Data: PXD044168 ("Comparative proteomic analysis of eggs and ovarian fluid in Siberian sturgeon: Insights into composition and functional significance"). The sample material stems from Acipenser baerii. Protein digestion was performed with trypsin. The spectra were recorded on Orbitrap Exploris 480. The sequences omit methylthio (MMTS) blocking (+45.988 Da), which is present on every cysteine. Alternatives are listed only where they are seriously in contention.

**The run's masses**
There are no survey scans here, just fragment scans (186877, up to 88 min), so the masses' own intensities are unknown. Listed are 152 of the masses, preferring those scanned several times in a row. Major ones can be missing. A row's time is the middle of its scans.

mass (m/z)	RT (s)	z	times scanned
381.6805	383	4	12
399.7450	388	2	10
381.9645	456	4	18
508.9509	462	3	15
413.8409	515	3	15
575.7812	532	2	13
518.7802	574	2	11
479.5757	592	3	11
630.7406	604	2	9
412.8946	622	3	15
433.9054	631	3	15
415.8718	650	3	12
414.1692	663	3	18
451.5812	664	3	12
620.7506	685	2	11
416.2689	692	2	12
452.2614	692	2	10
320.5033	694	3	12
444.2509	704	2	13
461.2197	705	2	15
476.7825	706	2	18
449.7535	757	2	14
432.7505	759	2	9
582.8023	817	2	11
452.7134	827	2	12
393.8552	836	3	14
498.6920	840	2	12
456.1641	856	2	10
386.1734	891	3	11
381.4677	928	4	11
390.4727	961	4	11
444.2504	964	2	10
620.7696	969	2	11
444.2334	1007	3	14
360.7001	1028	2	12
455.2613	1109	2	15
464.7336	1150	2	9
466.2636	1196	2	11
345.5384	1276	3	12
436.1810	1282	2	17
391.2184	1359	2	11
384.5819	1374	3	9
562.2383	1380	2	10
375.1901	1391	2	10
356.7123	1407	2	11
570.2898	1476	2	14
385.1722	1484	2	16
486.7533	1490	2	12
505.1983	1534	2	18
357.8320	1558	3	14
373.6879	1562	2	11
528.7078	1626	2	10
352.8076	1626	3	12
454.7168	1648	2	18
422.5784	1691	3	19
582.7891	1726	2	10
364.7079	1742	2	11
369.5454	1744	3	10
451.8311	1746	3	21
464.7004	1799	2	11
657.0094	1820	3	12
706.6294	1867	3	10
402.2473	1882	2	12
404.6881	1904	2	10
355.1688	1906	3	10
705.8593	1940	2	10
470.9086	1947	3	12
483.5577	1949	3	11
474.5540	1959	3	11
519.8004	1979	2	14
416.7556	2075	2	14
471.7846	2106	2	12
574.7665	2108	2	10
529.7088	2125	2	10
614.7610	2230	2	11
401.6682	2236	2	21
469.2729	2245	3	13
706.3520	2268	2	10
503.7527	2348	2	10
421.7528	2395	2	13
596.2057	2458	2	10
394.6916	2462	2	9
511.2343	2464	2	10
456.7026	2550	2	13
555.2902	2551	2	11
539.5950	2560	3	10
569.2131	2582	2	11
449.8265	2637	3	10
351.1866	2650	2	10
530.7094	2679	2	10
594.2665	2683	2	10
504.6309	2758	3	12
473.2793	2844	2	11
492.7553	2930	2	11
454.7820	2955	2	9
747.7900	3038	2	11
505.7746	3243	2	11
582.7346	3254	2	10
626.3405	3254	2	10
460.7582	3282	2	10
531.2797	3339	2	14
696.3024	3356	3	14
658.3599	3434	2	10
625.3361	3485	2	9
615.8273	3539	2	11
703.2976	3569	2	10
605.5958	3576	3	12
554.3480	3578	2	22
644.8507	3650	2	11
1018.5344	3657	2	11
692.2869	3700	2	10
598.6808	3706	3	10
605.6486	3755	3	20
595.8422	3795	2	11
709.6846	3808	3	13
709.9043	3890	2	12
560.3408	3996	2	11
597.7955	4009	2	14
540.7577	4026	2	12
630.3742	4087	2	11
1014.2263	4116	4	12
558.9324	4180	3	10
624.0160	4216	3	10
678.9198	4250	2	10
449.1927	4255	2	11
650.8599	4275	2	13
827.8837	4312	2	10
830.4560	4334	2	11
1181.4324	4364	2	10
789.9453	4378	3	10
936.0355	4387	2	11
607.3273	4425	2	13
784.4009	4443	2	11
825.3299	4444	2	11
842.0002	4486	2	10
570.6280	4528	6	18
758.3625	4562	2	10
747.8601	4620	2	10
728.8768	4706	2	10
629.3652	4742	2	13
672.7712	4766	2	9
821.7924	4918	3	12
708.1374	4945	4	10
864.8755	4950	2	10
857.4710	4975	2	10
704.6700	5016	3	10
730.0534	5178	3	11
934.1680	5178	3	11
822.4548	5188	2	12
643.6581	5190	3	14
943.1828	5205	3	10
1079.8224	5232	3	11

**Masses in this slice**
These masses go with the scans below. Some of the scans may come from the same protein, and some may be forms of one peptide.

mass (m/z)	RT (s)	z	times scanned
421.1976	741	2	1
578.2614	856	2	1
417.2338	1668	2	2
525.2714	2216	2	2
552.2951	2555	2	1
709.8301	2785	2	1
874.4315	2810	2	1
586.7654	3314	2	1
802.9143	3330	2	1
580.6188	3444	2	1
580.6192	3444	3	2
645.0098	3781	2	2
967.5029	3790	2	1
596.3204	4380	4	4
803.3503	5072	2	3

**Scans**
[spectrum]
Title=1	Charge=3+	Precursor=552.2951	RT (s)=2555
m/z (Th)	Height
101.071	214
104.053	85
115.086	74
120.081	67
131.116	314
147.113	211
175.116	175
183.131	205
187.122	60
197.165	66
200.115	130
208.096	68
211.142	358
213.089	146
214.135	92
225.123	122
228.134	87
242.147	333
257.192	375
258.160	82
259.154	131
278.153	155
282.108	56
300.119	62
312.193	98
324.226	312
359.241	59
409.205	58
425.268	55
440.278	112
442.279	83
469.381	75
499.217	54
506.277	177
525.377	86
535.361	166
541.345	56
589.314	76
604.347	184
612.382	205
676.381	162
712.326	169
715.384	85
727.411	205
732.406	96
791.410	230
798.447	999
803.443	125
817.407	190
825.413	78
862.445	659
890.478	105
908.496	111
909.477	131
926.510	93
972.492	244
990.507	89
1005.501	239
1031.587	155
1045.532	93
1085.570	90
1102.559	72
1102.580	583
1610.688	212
Top candidate: no reliable match
Part of the spectrum fits: KTPLLPDSAQVNIMK (3+, m/z 552.31): y(1) 147.11, y(2) 278.15, y(5) 604.35, y(6) 732.41, y(7) 803.44, y(8) 890.48, y(9) 1005.50, y(10) 1102.56

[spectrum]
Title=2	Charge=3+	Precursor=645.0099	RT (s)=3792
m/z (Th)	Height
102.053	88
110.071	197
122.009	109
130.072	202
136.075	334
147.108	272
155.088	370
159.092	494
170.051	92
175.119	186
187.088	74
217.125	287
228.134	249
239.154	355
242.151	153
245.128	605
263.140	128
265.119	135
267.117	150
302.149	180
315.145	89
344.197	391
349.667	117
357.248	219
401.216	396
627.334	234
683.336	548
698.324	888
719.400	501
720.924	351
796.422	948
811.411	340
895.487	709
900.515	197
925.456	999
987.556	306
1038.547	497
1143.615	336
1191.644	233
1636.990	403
Top candidate: HFIDQGLNIVLSQSYAK - 90%
Protein: Aspartate aminotransferase (EOD39_5783, A0A444UD05, Acipenser ruthenus)
Assignments:
b(8): 925.46
y(7): 796.42
b(6): 698.32
y(8): 895.49
y(6): 683.34
b(9): 1038.55
b(7): 811.41
Y immonium: 136.08
internal-LN: 228.13
H immonium: 110.07
b(6) 2+: 349.67

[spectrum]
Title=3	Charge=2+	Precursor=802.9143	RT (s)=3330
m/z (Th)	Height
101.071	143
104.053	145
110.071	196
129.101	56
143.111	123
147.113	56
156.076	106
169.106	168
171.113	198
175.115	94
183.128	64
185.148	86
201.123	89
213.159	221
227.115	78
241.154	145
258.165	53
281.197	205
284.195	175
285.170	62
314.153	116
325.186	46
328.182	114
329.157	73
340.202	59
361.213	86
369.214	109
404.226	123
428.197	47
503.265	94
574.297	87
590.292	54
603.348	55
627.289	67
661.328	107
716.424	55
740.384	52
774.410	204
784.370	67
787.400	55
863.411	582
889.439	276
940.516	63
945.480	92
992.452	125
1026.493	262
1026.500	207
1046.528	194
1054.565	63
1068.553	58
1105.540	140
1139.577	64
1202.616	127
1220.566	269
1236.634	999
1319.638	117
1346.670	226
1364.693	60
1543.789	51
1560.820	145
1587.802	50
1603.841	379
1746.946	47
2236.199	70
Top candidate: ISMAGVTSANVAYLAH - 90%
Protein: Aspartate aminotransferase (EOD39_5783, A0A444UD05, Acipenser ruthenus)
Assignments:
H immonium: 110.07
y(10): 1046.53
M immonium: 104.05
y(12): 1202.62
b(3)-H2O: 314.15
y(1): 156.08
y(4): 503.27
y(9): 945.48
b(2): 201.12
y(5): 574.30
y(2): 227.12
y(3): 340.20
y(7): 787.40

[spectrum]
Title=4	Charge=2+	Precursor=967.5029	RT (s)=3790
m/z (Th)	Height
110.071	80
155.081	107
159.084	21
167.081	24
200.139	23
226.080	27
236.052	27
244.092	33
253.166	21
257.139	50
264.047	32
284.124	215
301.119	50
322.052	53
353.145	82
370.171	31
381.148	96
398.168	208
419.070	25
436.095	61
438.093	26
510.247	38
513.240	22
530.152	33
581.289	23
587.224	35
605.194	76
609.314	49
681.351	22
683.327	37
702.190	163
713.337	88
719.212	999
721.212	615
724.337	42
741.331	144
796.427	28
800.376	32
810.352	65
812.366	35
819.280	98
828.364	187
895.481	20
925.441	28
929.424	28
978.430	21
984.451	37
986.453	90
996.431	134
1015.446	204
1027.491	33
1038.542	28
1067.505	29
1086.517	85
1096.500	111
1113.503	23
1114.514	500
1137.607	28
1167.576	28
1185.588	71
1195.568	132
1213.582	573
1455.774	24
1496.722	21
Top candidate: unassigned

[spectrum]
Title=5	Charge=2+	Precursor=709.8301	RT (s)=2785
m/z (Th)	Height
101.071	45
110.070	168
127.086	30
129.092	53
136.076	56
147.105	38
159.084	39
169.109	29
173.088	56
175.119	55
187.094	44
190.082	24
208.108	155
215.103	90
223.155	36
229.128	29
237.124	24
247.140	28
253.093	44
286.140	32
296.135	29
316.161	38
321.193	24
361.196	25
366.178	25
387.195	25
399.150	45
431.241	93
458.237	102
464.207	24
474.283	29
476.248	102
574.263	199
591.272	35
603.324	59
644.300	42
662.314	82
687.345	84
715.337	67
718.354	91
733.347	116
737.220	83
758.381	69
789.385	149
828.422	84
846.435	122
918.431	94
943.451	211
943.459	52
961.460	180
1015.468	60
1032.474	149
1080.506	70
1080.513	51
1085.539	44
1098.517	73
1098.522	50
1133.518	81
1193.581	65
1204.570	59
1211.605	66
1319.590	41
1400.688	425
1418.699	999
Top candidate: VDATNEADELWR - 99%
Protein: TRPM8 channel-associated factor-like (EOD39_18407, A0A444V0V0, Acipenser ruthenus)
Assignments:
y(6): 789.39
y(8): 1032.47
y(7): 918.43
y(5): 718.35
b(2): 215.10
y(9): 1133.52
y(4): 603.32
y(10): 1204.57
y(1): 175.12
y(11): 1319.59
b(3): 286.14
y(3): 474.28
y(2): 361.20

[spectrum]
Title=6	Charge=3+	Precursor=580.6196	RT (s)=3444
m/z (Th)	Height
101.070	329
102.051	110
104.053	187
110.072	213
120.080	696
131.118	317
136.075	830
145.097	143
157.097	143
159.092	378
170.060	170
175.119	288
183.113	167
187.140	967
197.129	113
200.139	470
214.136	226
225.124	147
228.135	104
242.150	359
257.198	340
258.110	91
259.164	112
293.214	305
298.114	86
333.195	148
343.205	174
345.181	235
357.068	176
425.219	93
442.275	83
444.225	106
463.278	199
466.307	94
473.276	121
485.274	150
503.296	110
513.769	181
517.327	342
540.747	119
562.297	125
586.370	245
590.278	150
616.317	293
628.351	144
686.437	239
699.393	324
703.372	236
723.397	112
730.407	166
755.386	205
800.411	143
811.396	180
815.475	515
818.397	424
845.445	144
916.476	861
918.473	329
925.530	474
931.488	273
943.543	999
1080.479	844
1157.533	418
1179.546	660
Top candidate: VGGFTVVCIDAEEAKR - 99%
Protein: Aspartate aminotransferase (EOD39_5783, A0A444UD05, Acipenser ruthenus)
Assignments:
y(9): 1080.48
F immonium: 120.08
y(10): 1179.55
y(7): 818.40
y(1): 175.12
y(8): 931.49
y(6): 703.37
y(10) 2+: 590.28
b(2): 157.10
y(9) 2+: 540.75
y(4): 503.30
b(5)-H2O: 444.23

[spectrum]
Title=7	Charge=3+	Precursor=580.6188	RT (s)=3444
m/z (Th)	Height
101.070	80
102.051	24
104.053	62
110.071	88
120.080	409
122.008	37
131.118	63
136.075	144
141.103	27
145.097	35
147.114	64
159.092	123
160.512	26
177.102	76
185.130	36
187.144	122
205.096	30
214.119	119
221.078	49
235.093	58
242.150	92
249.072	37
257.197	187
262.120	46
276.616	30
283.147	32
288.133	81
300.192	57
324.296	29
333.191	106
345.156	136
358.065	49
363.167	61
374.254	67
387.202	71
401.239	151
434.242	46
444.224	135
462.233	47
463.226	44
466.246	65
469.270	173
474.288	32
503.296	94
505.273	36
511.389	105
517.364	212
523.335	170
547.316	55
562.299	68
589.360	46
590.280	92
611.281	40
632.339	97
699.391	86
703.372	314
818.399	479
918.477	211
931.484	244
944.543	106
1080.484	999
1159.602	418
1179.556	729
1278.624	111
Same precursor as scan 6 and at about the same time. Shared peaks include scan 6's y(4), y(6), y(7), y(8), y(9), y(10) and y(10) 2+.
Top candidate: VGGFTVVCIDAEEAKR - 99%
Protein: Aspartate aminotransferase (EOD39_5783, A0A444UD05, Acipenser ruthenus)
Assignments:
y(9): 1080.48
y(10): 1179.56
y(7): 818.40
F immonium: 120.08
y(6): 703.37
y(8): 931.48
b(5)-H2O: 444.22
b(3): 214.12
y(11): 1278.62
y(5): 632.34
y(4): 503.30
y(10) 2+: 590.28
internal-GF-CO: 177.10
y(3): 374.25
y(8) 2+: 466.25
internal-GGFT: 363.17
internal-TVV: 300.19
internal-VC-CO: 221.08
b(5): 462.23
a(5): 434.24
internal-GGF: 262.12
internal-VC: 249.07
internal-GF: 205.10

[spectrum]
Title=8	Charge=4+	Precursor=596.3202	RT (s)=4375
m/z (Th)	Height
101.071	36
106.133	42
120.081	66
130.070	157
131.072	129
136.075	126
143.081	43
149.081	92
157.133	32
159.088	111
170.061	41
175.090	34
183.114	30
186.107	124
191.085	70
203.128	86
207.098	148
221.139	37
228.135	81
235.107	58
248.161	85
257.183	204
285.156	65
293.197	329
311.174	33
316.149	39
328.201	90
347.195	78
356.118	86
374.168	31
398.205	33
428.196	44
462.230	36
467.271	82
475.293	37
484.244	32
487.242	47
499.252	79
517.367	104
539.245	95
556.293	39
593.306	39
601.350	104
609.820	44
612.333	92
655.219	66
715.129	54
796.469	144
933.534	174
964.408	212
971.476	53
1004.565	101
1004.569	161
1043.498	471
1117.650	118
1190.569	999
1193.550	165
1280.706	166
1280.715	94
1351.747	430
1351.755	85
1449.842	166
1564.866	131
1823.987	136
Relative to scan 3, this peptide measures about 777.44 Da heavier. Shifted by that mass: scan 3's y(1) to 933.53 (y(8) here), y(2) to 1004.57 (y(9) here), y(3) to 1117.65 (y(10) here), y(4) to 1280.72 (y(11) here), y(5) to 1351.75 (y(12) here).
Top candidate: ISMAGVTSANVAYLAHAIHQVTK - 90%
Protein: Aspartate aminotransferase (EOD39_5783, A0A444UD05, Acipenser ruthenus)
Assignments:
y(12): 1351.75
y(8): 933.53
y(7): 796.47
y(17): 1823.99
y(14): 1564.87
Y immonium: 136.08
y(10): 1117.65
y(9): 1004.57
y(11): 1280.72
y(2): 248.16
y(8) 2+: 467.27
internal-AGV: 228.14
internal-ANV: 285.16
y(4): 475.29
Q immonium: 101.07
internal-TSAN: 374.17
b(2)-H2O: 183.11

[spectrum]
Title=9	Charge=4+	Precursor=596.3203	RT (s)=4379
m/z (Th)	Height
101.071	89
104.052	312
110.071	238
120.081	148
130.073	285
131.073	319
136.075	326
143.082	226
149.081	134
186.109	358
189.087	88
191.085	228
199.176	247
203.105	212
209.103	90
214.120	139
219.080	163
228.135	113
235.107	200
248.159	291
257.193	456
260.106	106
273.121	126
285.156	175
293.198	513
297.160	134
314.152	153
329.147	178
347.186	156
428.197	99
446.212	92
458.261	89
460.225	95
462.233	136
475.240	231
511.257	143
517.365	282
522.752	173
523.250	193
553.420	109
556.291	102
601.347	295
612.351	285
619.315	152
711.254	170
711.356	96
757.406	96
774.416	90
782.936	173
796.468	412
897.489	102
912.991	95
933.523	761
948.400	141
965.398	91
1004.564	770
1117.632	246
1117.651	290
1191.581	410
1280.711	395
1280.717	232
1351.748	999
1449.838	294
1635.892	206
Same precursor as scan 8 and at about the same time. Recurring here: that scan's y(2), y(7), y(8), y(9), y(10), y(11) and y(12).
Top candidate: ISMAGVTSANVAYLAHAIHQVTK - 99%
Protein: Aspartate aminotransferase (EOD39_5783, A0A444UD05, Acipenser ruthenus)
Assignments:
y(12): 1351.75
y(9): 1004.56
y(8): 933.52
y(7): 796.47
y(11): 1280.71
Y immonium: 136.08
M immonium: 104.05
y(2): 248.16
y(10): 1117.65
y(5): 612.35
H immonium: 110.07
y(15): 1635.89
internal-ANV: 285.16
y(14) 2+: 782.94
b(3)-H2O: 314.15
internal-SAN: 273.12
internal-AGV: 228.14
internal-MAG: 260.11
b(5): 460.23
y(14)-NH3 2+: 774.42
Q immonium: 101.07
y(4)-NH3: 458.26

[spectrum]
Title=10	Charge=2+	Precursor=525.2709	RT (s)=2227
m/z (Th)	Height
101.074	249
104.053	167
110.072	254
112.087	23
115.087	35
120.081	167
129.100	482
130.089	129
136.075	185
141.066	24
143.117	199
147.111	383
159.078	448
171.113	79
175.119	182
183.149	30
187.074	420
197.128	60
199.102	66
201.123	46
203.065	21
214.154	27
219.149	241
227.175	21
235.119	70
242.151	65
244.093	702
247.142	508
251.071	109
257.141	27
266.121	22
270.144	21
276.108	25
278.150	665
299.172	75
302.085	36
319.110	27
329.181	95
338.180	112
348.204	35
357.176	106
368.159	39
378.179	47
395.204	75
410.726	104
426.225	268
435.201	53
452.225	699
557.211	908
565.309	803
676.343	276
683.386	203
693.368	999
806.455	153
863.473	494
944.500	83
Top candidate: DAGLQLGGYR - 99%
Protein: Aspartate aminotransferase (EOD39_5783, A0A444UD05, Acipenser ruthenus)
Assignments:
y(6): 693.37
y(5): 565.31
b(3): 244.09
y(4): 452.23
y(8): 863.47
a(2): 159.08
b(2): 187.07
y(6)-NH3: 676.34
internal-GL-CO: 143.12
Y immonium: 136.08
y(1): 175.12
y(7): 806.46
y(2): 338.18
b(4): 357.18
a(4): 329.18
internal-GL: 171.11
y(3): 395.20
internal-GLQ: 299.17
internal-LQ: 242.15
y(4)-NH3: 435.20
y(3)-NH3: 378.18
internal-LQ-CO: 214.15
R-NH3 immonium: 112.09

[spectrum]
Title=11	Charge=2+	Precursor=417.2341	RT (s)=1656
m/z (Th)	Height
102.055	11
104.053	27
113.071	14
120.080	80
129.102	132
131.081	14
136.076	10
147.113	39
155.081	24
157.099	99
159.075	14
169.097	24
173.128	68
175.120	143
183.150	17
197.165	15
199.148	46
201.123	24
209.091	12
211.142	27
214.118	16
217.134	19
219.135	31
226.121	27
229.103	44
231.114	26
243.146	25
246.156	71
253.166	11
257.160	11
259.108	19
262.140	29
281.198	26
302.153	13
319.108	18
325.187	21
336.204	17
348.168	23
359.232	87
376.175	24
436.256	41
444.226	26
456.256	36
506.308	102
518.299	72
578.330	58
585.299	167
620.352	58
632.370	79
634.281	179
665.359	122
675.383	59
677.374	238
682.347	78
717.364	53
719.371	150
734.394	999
Top candidate: VGGNFLAR - 99%
Protein: Aspartate aminotransferase (EOD39_5783, A0A444UD05, Acipenser ruthenus)
Assignments:
y(7): 734.39
y(6): 677.37
y(1): 175.12
a(2): 129.10
y(4): 506.31
b(2): 157.10
F immonium: 120.08
y(2): 246.16
y(5): 620.35
y(7)-NH3: 717.36
b(3): 214.12

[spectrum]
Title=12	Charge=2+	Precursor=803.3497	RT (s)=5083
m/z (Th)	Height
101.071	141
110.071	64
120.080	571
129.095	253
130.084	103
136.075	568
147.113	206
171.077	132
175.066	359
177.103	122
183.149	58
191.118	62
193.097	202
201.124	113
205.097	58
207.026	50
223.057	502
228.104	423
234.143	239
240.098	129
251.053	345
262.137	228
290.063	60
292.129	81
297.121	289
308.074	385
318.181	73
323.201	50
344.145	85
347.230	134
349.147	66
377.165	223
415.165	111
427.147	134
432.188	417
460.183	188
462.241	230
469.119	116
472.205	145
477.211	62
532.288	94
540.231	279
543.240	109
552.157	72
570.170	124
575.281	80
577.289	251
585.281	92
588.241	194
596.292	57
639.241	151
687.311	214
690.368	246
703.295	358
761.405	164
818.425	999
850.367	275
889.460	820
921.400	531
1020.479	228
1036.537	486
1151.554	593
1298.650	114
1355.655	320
Top candidate: TCGFDFAGALDDISK - 99%
Protein: Aspartate aminotransferase (EOD39_5783, A0A444UD05, Acipenser ruthenus)
Assignments:
y(8): 818.43
y(9): 889.46
y(11): 1151.55
F immonium: 120.08
a(2): 223.06
y(10): 1036.54
b(3): 308.07
b(2): 251.05
y(13): 1355.66
y(5): 577.29
y(6): 690.37
y(2): 234.14
y(1): 147.11
y(7): 761.41
y(3): 347.23
b(5): 570.17
internal-GF-CO: 177.10
internal-CGFD: 469.12
y(12): 1298.65
internal-IS: 201.12
y(1)-NH3: 130.08
internal-LDD: 344.15
b(5)-H2O: 552.16
b(3)-H2O: 290.06
internal-GF: 205.10
internal-CG: 207.03

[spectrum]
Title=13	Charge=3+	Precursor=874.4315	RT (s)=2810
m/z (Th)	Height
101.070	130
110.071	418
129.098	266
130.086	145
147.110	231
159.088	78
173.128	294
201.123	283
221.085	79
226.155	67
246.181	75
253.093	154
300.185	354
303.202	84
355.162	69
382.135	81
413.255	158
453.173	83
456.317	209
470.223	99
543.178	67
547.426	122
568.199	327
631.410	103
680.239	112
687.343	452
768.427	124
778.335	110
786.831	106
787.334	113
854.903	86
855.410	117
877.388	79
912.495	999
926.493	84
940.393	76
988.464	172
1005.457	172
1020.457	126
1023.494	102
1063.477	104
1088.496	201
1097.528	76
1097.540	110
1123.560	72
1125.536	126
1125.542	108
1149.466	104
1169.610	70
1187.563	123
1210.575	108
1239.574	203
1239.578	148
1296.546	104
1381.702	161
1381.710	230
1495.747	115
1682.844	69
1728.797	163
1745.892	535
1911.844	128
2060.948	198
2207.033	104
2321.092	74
Top candidate: SIVLFHACAHNPTGVDPKPEQWK via the M+1 peak - 90%
Protein: Aspartate aminotransferase (EOD39_5783, A0A444UD05, Acipenser ruthenus)
Assignments:
y(7): 912.50
y(5): 687.34
H immonium: 110.07
a(2): 173.13
b(2): 201.12
y(1): 147.11
y(12): 1381.71
y(18): 2060.95
b(9): 988.46
b(11): 1239.58
y(1)-NH3: 130.09
Q immonium: 101.07
b(10): 1125.54
b(7): 768.43
b(16) 2+ isotope: 855.41
y(13): 1495.75
a(10): 1097.54
y(21) 2+: 1210.58
internal-PTGVD: 470.22
b(16) 2+: 854.90
y(20): 2321.09
internal-PEQ: 355.16
internal-PK: 226.16

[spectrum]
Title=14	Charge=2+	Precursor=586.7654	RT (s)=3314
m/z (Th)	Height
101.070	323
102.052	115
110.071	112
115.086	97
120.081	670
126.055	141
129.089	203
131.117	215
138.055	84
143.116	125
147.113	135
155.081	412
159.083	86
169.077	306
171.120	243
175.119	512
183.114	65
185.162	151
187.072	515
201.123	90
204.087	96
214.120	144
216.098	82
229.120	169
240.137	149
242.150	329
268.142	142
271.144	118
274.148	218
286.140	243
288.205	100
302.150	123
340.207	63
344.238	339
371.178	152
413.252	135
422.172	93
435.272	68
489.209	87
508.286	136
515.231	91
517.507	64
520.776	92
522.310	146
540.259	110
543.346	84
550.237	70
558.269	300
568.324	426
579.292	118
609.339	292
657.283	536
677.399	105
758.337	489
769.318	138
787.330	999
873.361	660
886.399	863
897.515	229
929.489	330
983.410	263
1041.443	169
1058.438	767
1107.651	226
Top candidate: LGQDCSSFLR via the M+1 peak - 99%
Protein: TRPM8 channel-associated factor-like (EOD39_18407, A0A444V0V0, Acipenser ruthenus)
Assignments:
y(9): 1058.44
F immonium: 120.08
y(7): 873.36
y(1): 175.12
y(6): 758.34
Q immonium: 101.07
y(5): 609.34
y(8)-H2O: 983.41
y(4): 522.31
a(2): 143.12
y(2): 288.21
y(3): 435.27

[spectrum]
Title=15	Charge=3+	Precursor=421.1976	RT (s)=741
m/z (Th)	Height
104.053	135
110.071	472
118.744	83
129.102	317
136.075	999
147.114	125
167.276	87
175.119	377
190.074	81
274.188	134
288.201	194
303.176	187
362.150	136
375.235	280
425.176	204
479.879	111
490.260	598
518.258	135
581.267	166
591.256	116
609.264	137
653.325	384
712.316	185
Top candidate: AEHSPSYDSIR - 99%
Protein: TRPM8 channel-associated factor-like (EOD39_18407, A0A444V0V0, Acipenser ruthenus)
Assignments:
Y immonium: 136.08
y(4): 490.26
H immonium: 110.07
y(5): 653.33
y(1): 175.12
y(3): 375.24
b(4): 425.18
y(2): 288.20
a(6): 581.27
b(6): 609.26
b(6)-H2O: 591.26

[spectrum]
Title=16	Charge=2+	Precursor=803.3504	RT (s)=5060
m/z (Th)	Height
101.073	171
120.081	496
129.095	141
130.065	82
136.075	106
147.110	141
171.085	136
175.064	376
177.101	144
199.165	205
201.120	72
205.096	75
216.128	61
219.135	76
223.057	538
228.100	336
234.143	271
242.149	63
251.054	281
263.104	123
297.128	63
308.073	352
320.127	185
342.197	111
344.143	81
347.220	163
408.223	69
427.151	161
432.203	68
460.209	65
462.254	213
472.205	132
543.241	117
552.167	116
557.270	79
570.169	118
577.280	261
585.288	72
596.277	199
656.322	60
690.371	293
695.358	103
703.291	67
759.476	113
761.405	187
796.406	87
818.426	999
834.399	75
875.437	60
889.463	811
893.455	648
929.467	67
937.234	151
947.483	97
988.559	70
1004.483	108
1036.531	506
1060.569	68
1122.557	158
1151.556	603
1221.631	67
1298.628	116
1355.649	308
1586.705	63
Same precursor as scan 12 and at about the same time. Recurring here: scan 12's y(6), y(7), y(8), y(9), y(10), y(11), y(12) and y(13).
Top candidate: TCGFDFAGALDDISK - 99%
Protein: Aspartate aminotransferase (EOD39_5783, A0A444UD05, Acipenser ruthenus)
Assignments:
y(8): 818.43
y(9): 889.46
y(11): 1151.56
a(2): 223.06
y(10): 1036.53
F immonium: 120.08
b(3): 308.07
y(13): 1355.65
y(6): 690.37
b(2): 251.05
y(2): 234.14
y(5): 577.28
y(4): 462.25
y(7): 761.41
internal-GF-CO: 177.10
internal-FD: 263.10
b(5): 570.17
y(12): 1298.63
internal-LDD: 344.14
internal-GF: 205.10
internal-GAL: 242.15

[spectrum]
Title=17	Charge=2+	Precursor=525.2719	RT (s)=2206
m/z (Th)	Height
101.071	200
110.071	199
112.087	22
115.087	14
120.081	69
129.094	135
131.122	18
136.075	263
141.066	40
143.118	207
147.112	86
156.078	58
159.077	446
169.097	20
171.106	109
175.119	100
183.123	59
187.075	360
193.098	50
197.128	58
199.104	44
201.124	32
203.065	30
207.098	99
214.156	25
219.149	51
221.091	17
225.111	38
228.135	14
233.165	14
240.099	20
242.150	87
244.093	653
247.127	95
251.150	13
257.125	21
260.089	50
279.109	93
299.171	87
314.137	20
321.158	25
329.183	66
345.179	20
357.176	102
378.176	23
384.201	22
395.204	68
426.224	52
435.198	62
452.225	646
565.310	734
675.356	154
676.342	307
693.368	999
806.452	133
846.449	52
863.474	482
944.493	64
Same precursor as scan 10 and at about the same time. The peaks in common include scan 10's b(4), y(1), y(3), y(4), y(5), y(6), y(7) and y(8).
Top candidate: DAGLQLGGYR - 99%
Protein: Aspartate aminotransferase (EOD39_5783, A0A444UD05, Acipenser ruthenus)
Assignments:
y(6): 693.37
y(5): 565.31
b(3): 244.09
y(4): 452.23
y(8): 863.47
a(2): 159.08
y(6)-NH3: 676.34
Y immonium: 136.08
Q immonium: 101.07
y(7): 806.45
b(4): 357.18
y(1): 175.12
internal-GLQ: 299.17
internal-LQ: 242.15
y(3): 395.20
a(4): 329.18
y(4)-NH3: 435.20
y(8)-NH3: 846.45
internal-GY-CO: 193.10
y(2)-NH3: 321.16
internal-LQ-CO: 214.16
y(3)-NH3: 378.18
R-NH3 immonium: 112.09
internal-GY: 221.09
internal-LGG: 228.14

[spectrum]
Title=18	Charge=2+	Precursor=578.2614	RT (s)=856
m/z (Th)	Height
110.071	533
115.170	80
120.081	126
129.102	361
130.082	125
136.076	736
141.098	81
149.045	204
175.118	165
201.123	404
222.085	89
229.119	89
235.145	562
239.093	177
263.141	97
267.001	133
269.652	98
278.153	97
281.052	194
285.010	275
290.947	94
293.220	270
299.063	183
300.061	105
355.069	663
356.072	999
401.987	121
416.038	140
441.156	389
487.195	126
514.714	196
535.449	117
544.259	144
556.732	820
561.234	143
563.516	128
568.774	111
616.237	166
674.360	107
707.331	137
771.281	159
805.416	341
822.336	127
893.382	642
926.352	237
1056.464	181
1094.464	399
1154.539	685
Top candidate: VYADYHEMK - 99%
Protein: TRPM8 channel-associated factor-like (EOD39_18407, A0A444V0V0, Acipenser ruthenus)
Assignments:
Y immonium: 136.08
y(7): 893.38
a(2): 235.15
H immonium: 110.07
y(1)-H2O: 129.10
y(8): 1056.46
y(4): 544.26
y(5): 707.33
y(6): 822.34
internal-ADYH: 487.20
b(2): 263.14
y(2): 278.15

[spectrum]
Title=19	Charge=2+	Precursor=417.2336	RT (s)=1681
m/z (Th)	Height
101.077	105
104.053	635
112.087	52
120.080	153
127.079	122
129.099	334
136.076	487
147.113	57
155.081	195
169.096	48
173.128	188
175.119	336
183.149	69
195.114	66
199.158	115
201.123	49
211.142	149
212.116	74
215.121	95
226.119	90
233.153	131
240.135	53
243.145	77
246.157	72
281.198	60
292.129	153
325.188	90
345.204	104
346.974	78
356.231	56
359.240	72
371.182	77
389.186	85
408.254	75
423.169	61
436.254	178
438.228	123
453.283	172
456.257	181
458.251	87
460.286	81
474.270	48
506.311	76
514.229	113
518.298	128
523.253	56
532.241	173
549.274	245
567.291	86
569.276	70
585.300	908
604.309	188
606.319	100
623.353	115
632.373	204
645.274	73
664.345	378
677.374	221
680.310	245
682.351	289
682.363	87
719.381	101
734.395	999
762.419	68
The same precursor as scan 11 and at about the same time. The peaks in common include that scan's y(1), y(2), y(4), y(6) and y(7).
Top candidate: VGGNFLAR - 99%
Protein: Aspartate aminotransferase (EOD39_5783, A0A444UD05, Acipenser ruthenus)
Assignments:
y(7): 734.40
y(1): 175.12
y(6): 677.37
F immonium: 120.08
y(4): 506.31
y(2): 246.16
y(3): 359.24
R-NH3 immonium: 112.09

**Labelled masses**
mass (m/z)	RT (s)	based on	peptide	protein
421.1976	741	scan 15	AEHSPSYDSIR	TRPM8 channel-associated factor-like (A0A444V0V0)
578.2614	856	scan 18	VYADYHEMK	TRPM8 channel-associated factor-like (A0A444V0V0)
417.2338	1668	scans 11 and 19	VGGNFLAR	Aspartate aminotransferase (A0A444UD05)
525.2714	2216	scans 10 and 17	DAGLQLGGYR	Aspartate aminotransferase (A0A444UD05)
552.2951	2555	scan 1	unknown	-
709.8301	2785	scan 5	VDATNEADELWR	TRPM8 channel-associated factor-like (A0A444V0V0)
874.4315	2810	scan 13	SIVLFHACAHNPTGVDPKPEQWK via the M+1 peak	Aspartate aminotransferase (A0A444UD05)
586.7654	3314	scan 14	LGQDCSSFLR via the M+1 peak	TRPM8 channel-associated factor-like (A0A444V0V0)
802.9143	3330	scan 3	ISMAGVTSANVAYLAH	Aspartate aminotransferase (A0A444UD05)
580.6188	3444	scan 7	VGGFTVVCIDAEEAKR	Aspartate aminotransferase (A0A444UD05)
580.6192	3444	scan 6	VGGFTVVCIDAEEAKR	Aspartate aminotransferase (A0A444UD05)
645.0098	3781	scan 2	HFIDQGLNIVLSQSYAK	Aspartate aminotransferase (A0A444UD05)
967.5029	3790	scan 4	unknown	-
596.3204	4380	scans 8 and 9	ISMAGVTSANVAYLAHAIHQVTK	Aspartate aminotransferase (A0A444UD05)
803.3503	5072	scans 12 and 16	TCGFDFAGALDDISK	Aspartate aminotransferase (A0A444UD05)

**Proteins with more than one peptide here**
- Scans 2, 3, 6, 7, 8, 9, 10, 11, 12, 13, 16, 17 and 19: 8 peptides of Aspartate aminotransferase (EOD39_5783, A0A444UD05, Acipenser ruthenus). These scans cover residues 412-419, 443-452, 458-472, 477-499, 535-551, 560-575 and 680-702 of its 702 residues.
- Scans 5, 14, 15 and 18: 4 peptides of TRPM8 channel-associated factor-like (EOD39_18407, A0A444V0V0, Acipenser ruthenus). These scans cover residues 214-223, 226-236, 303-314 and 546-554 of its 616 residues.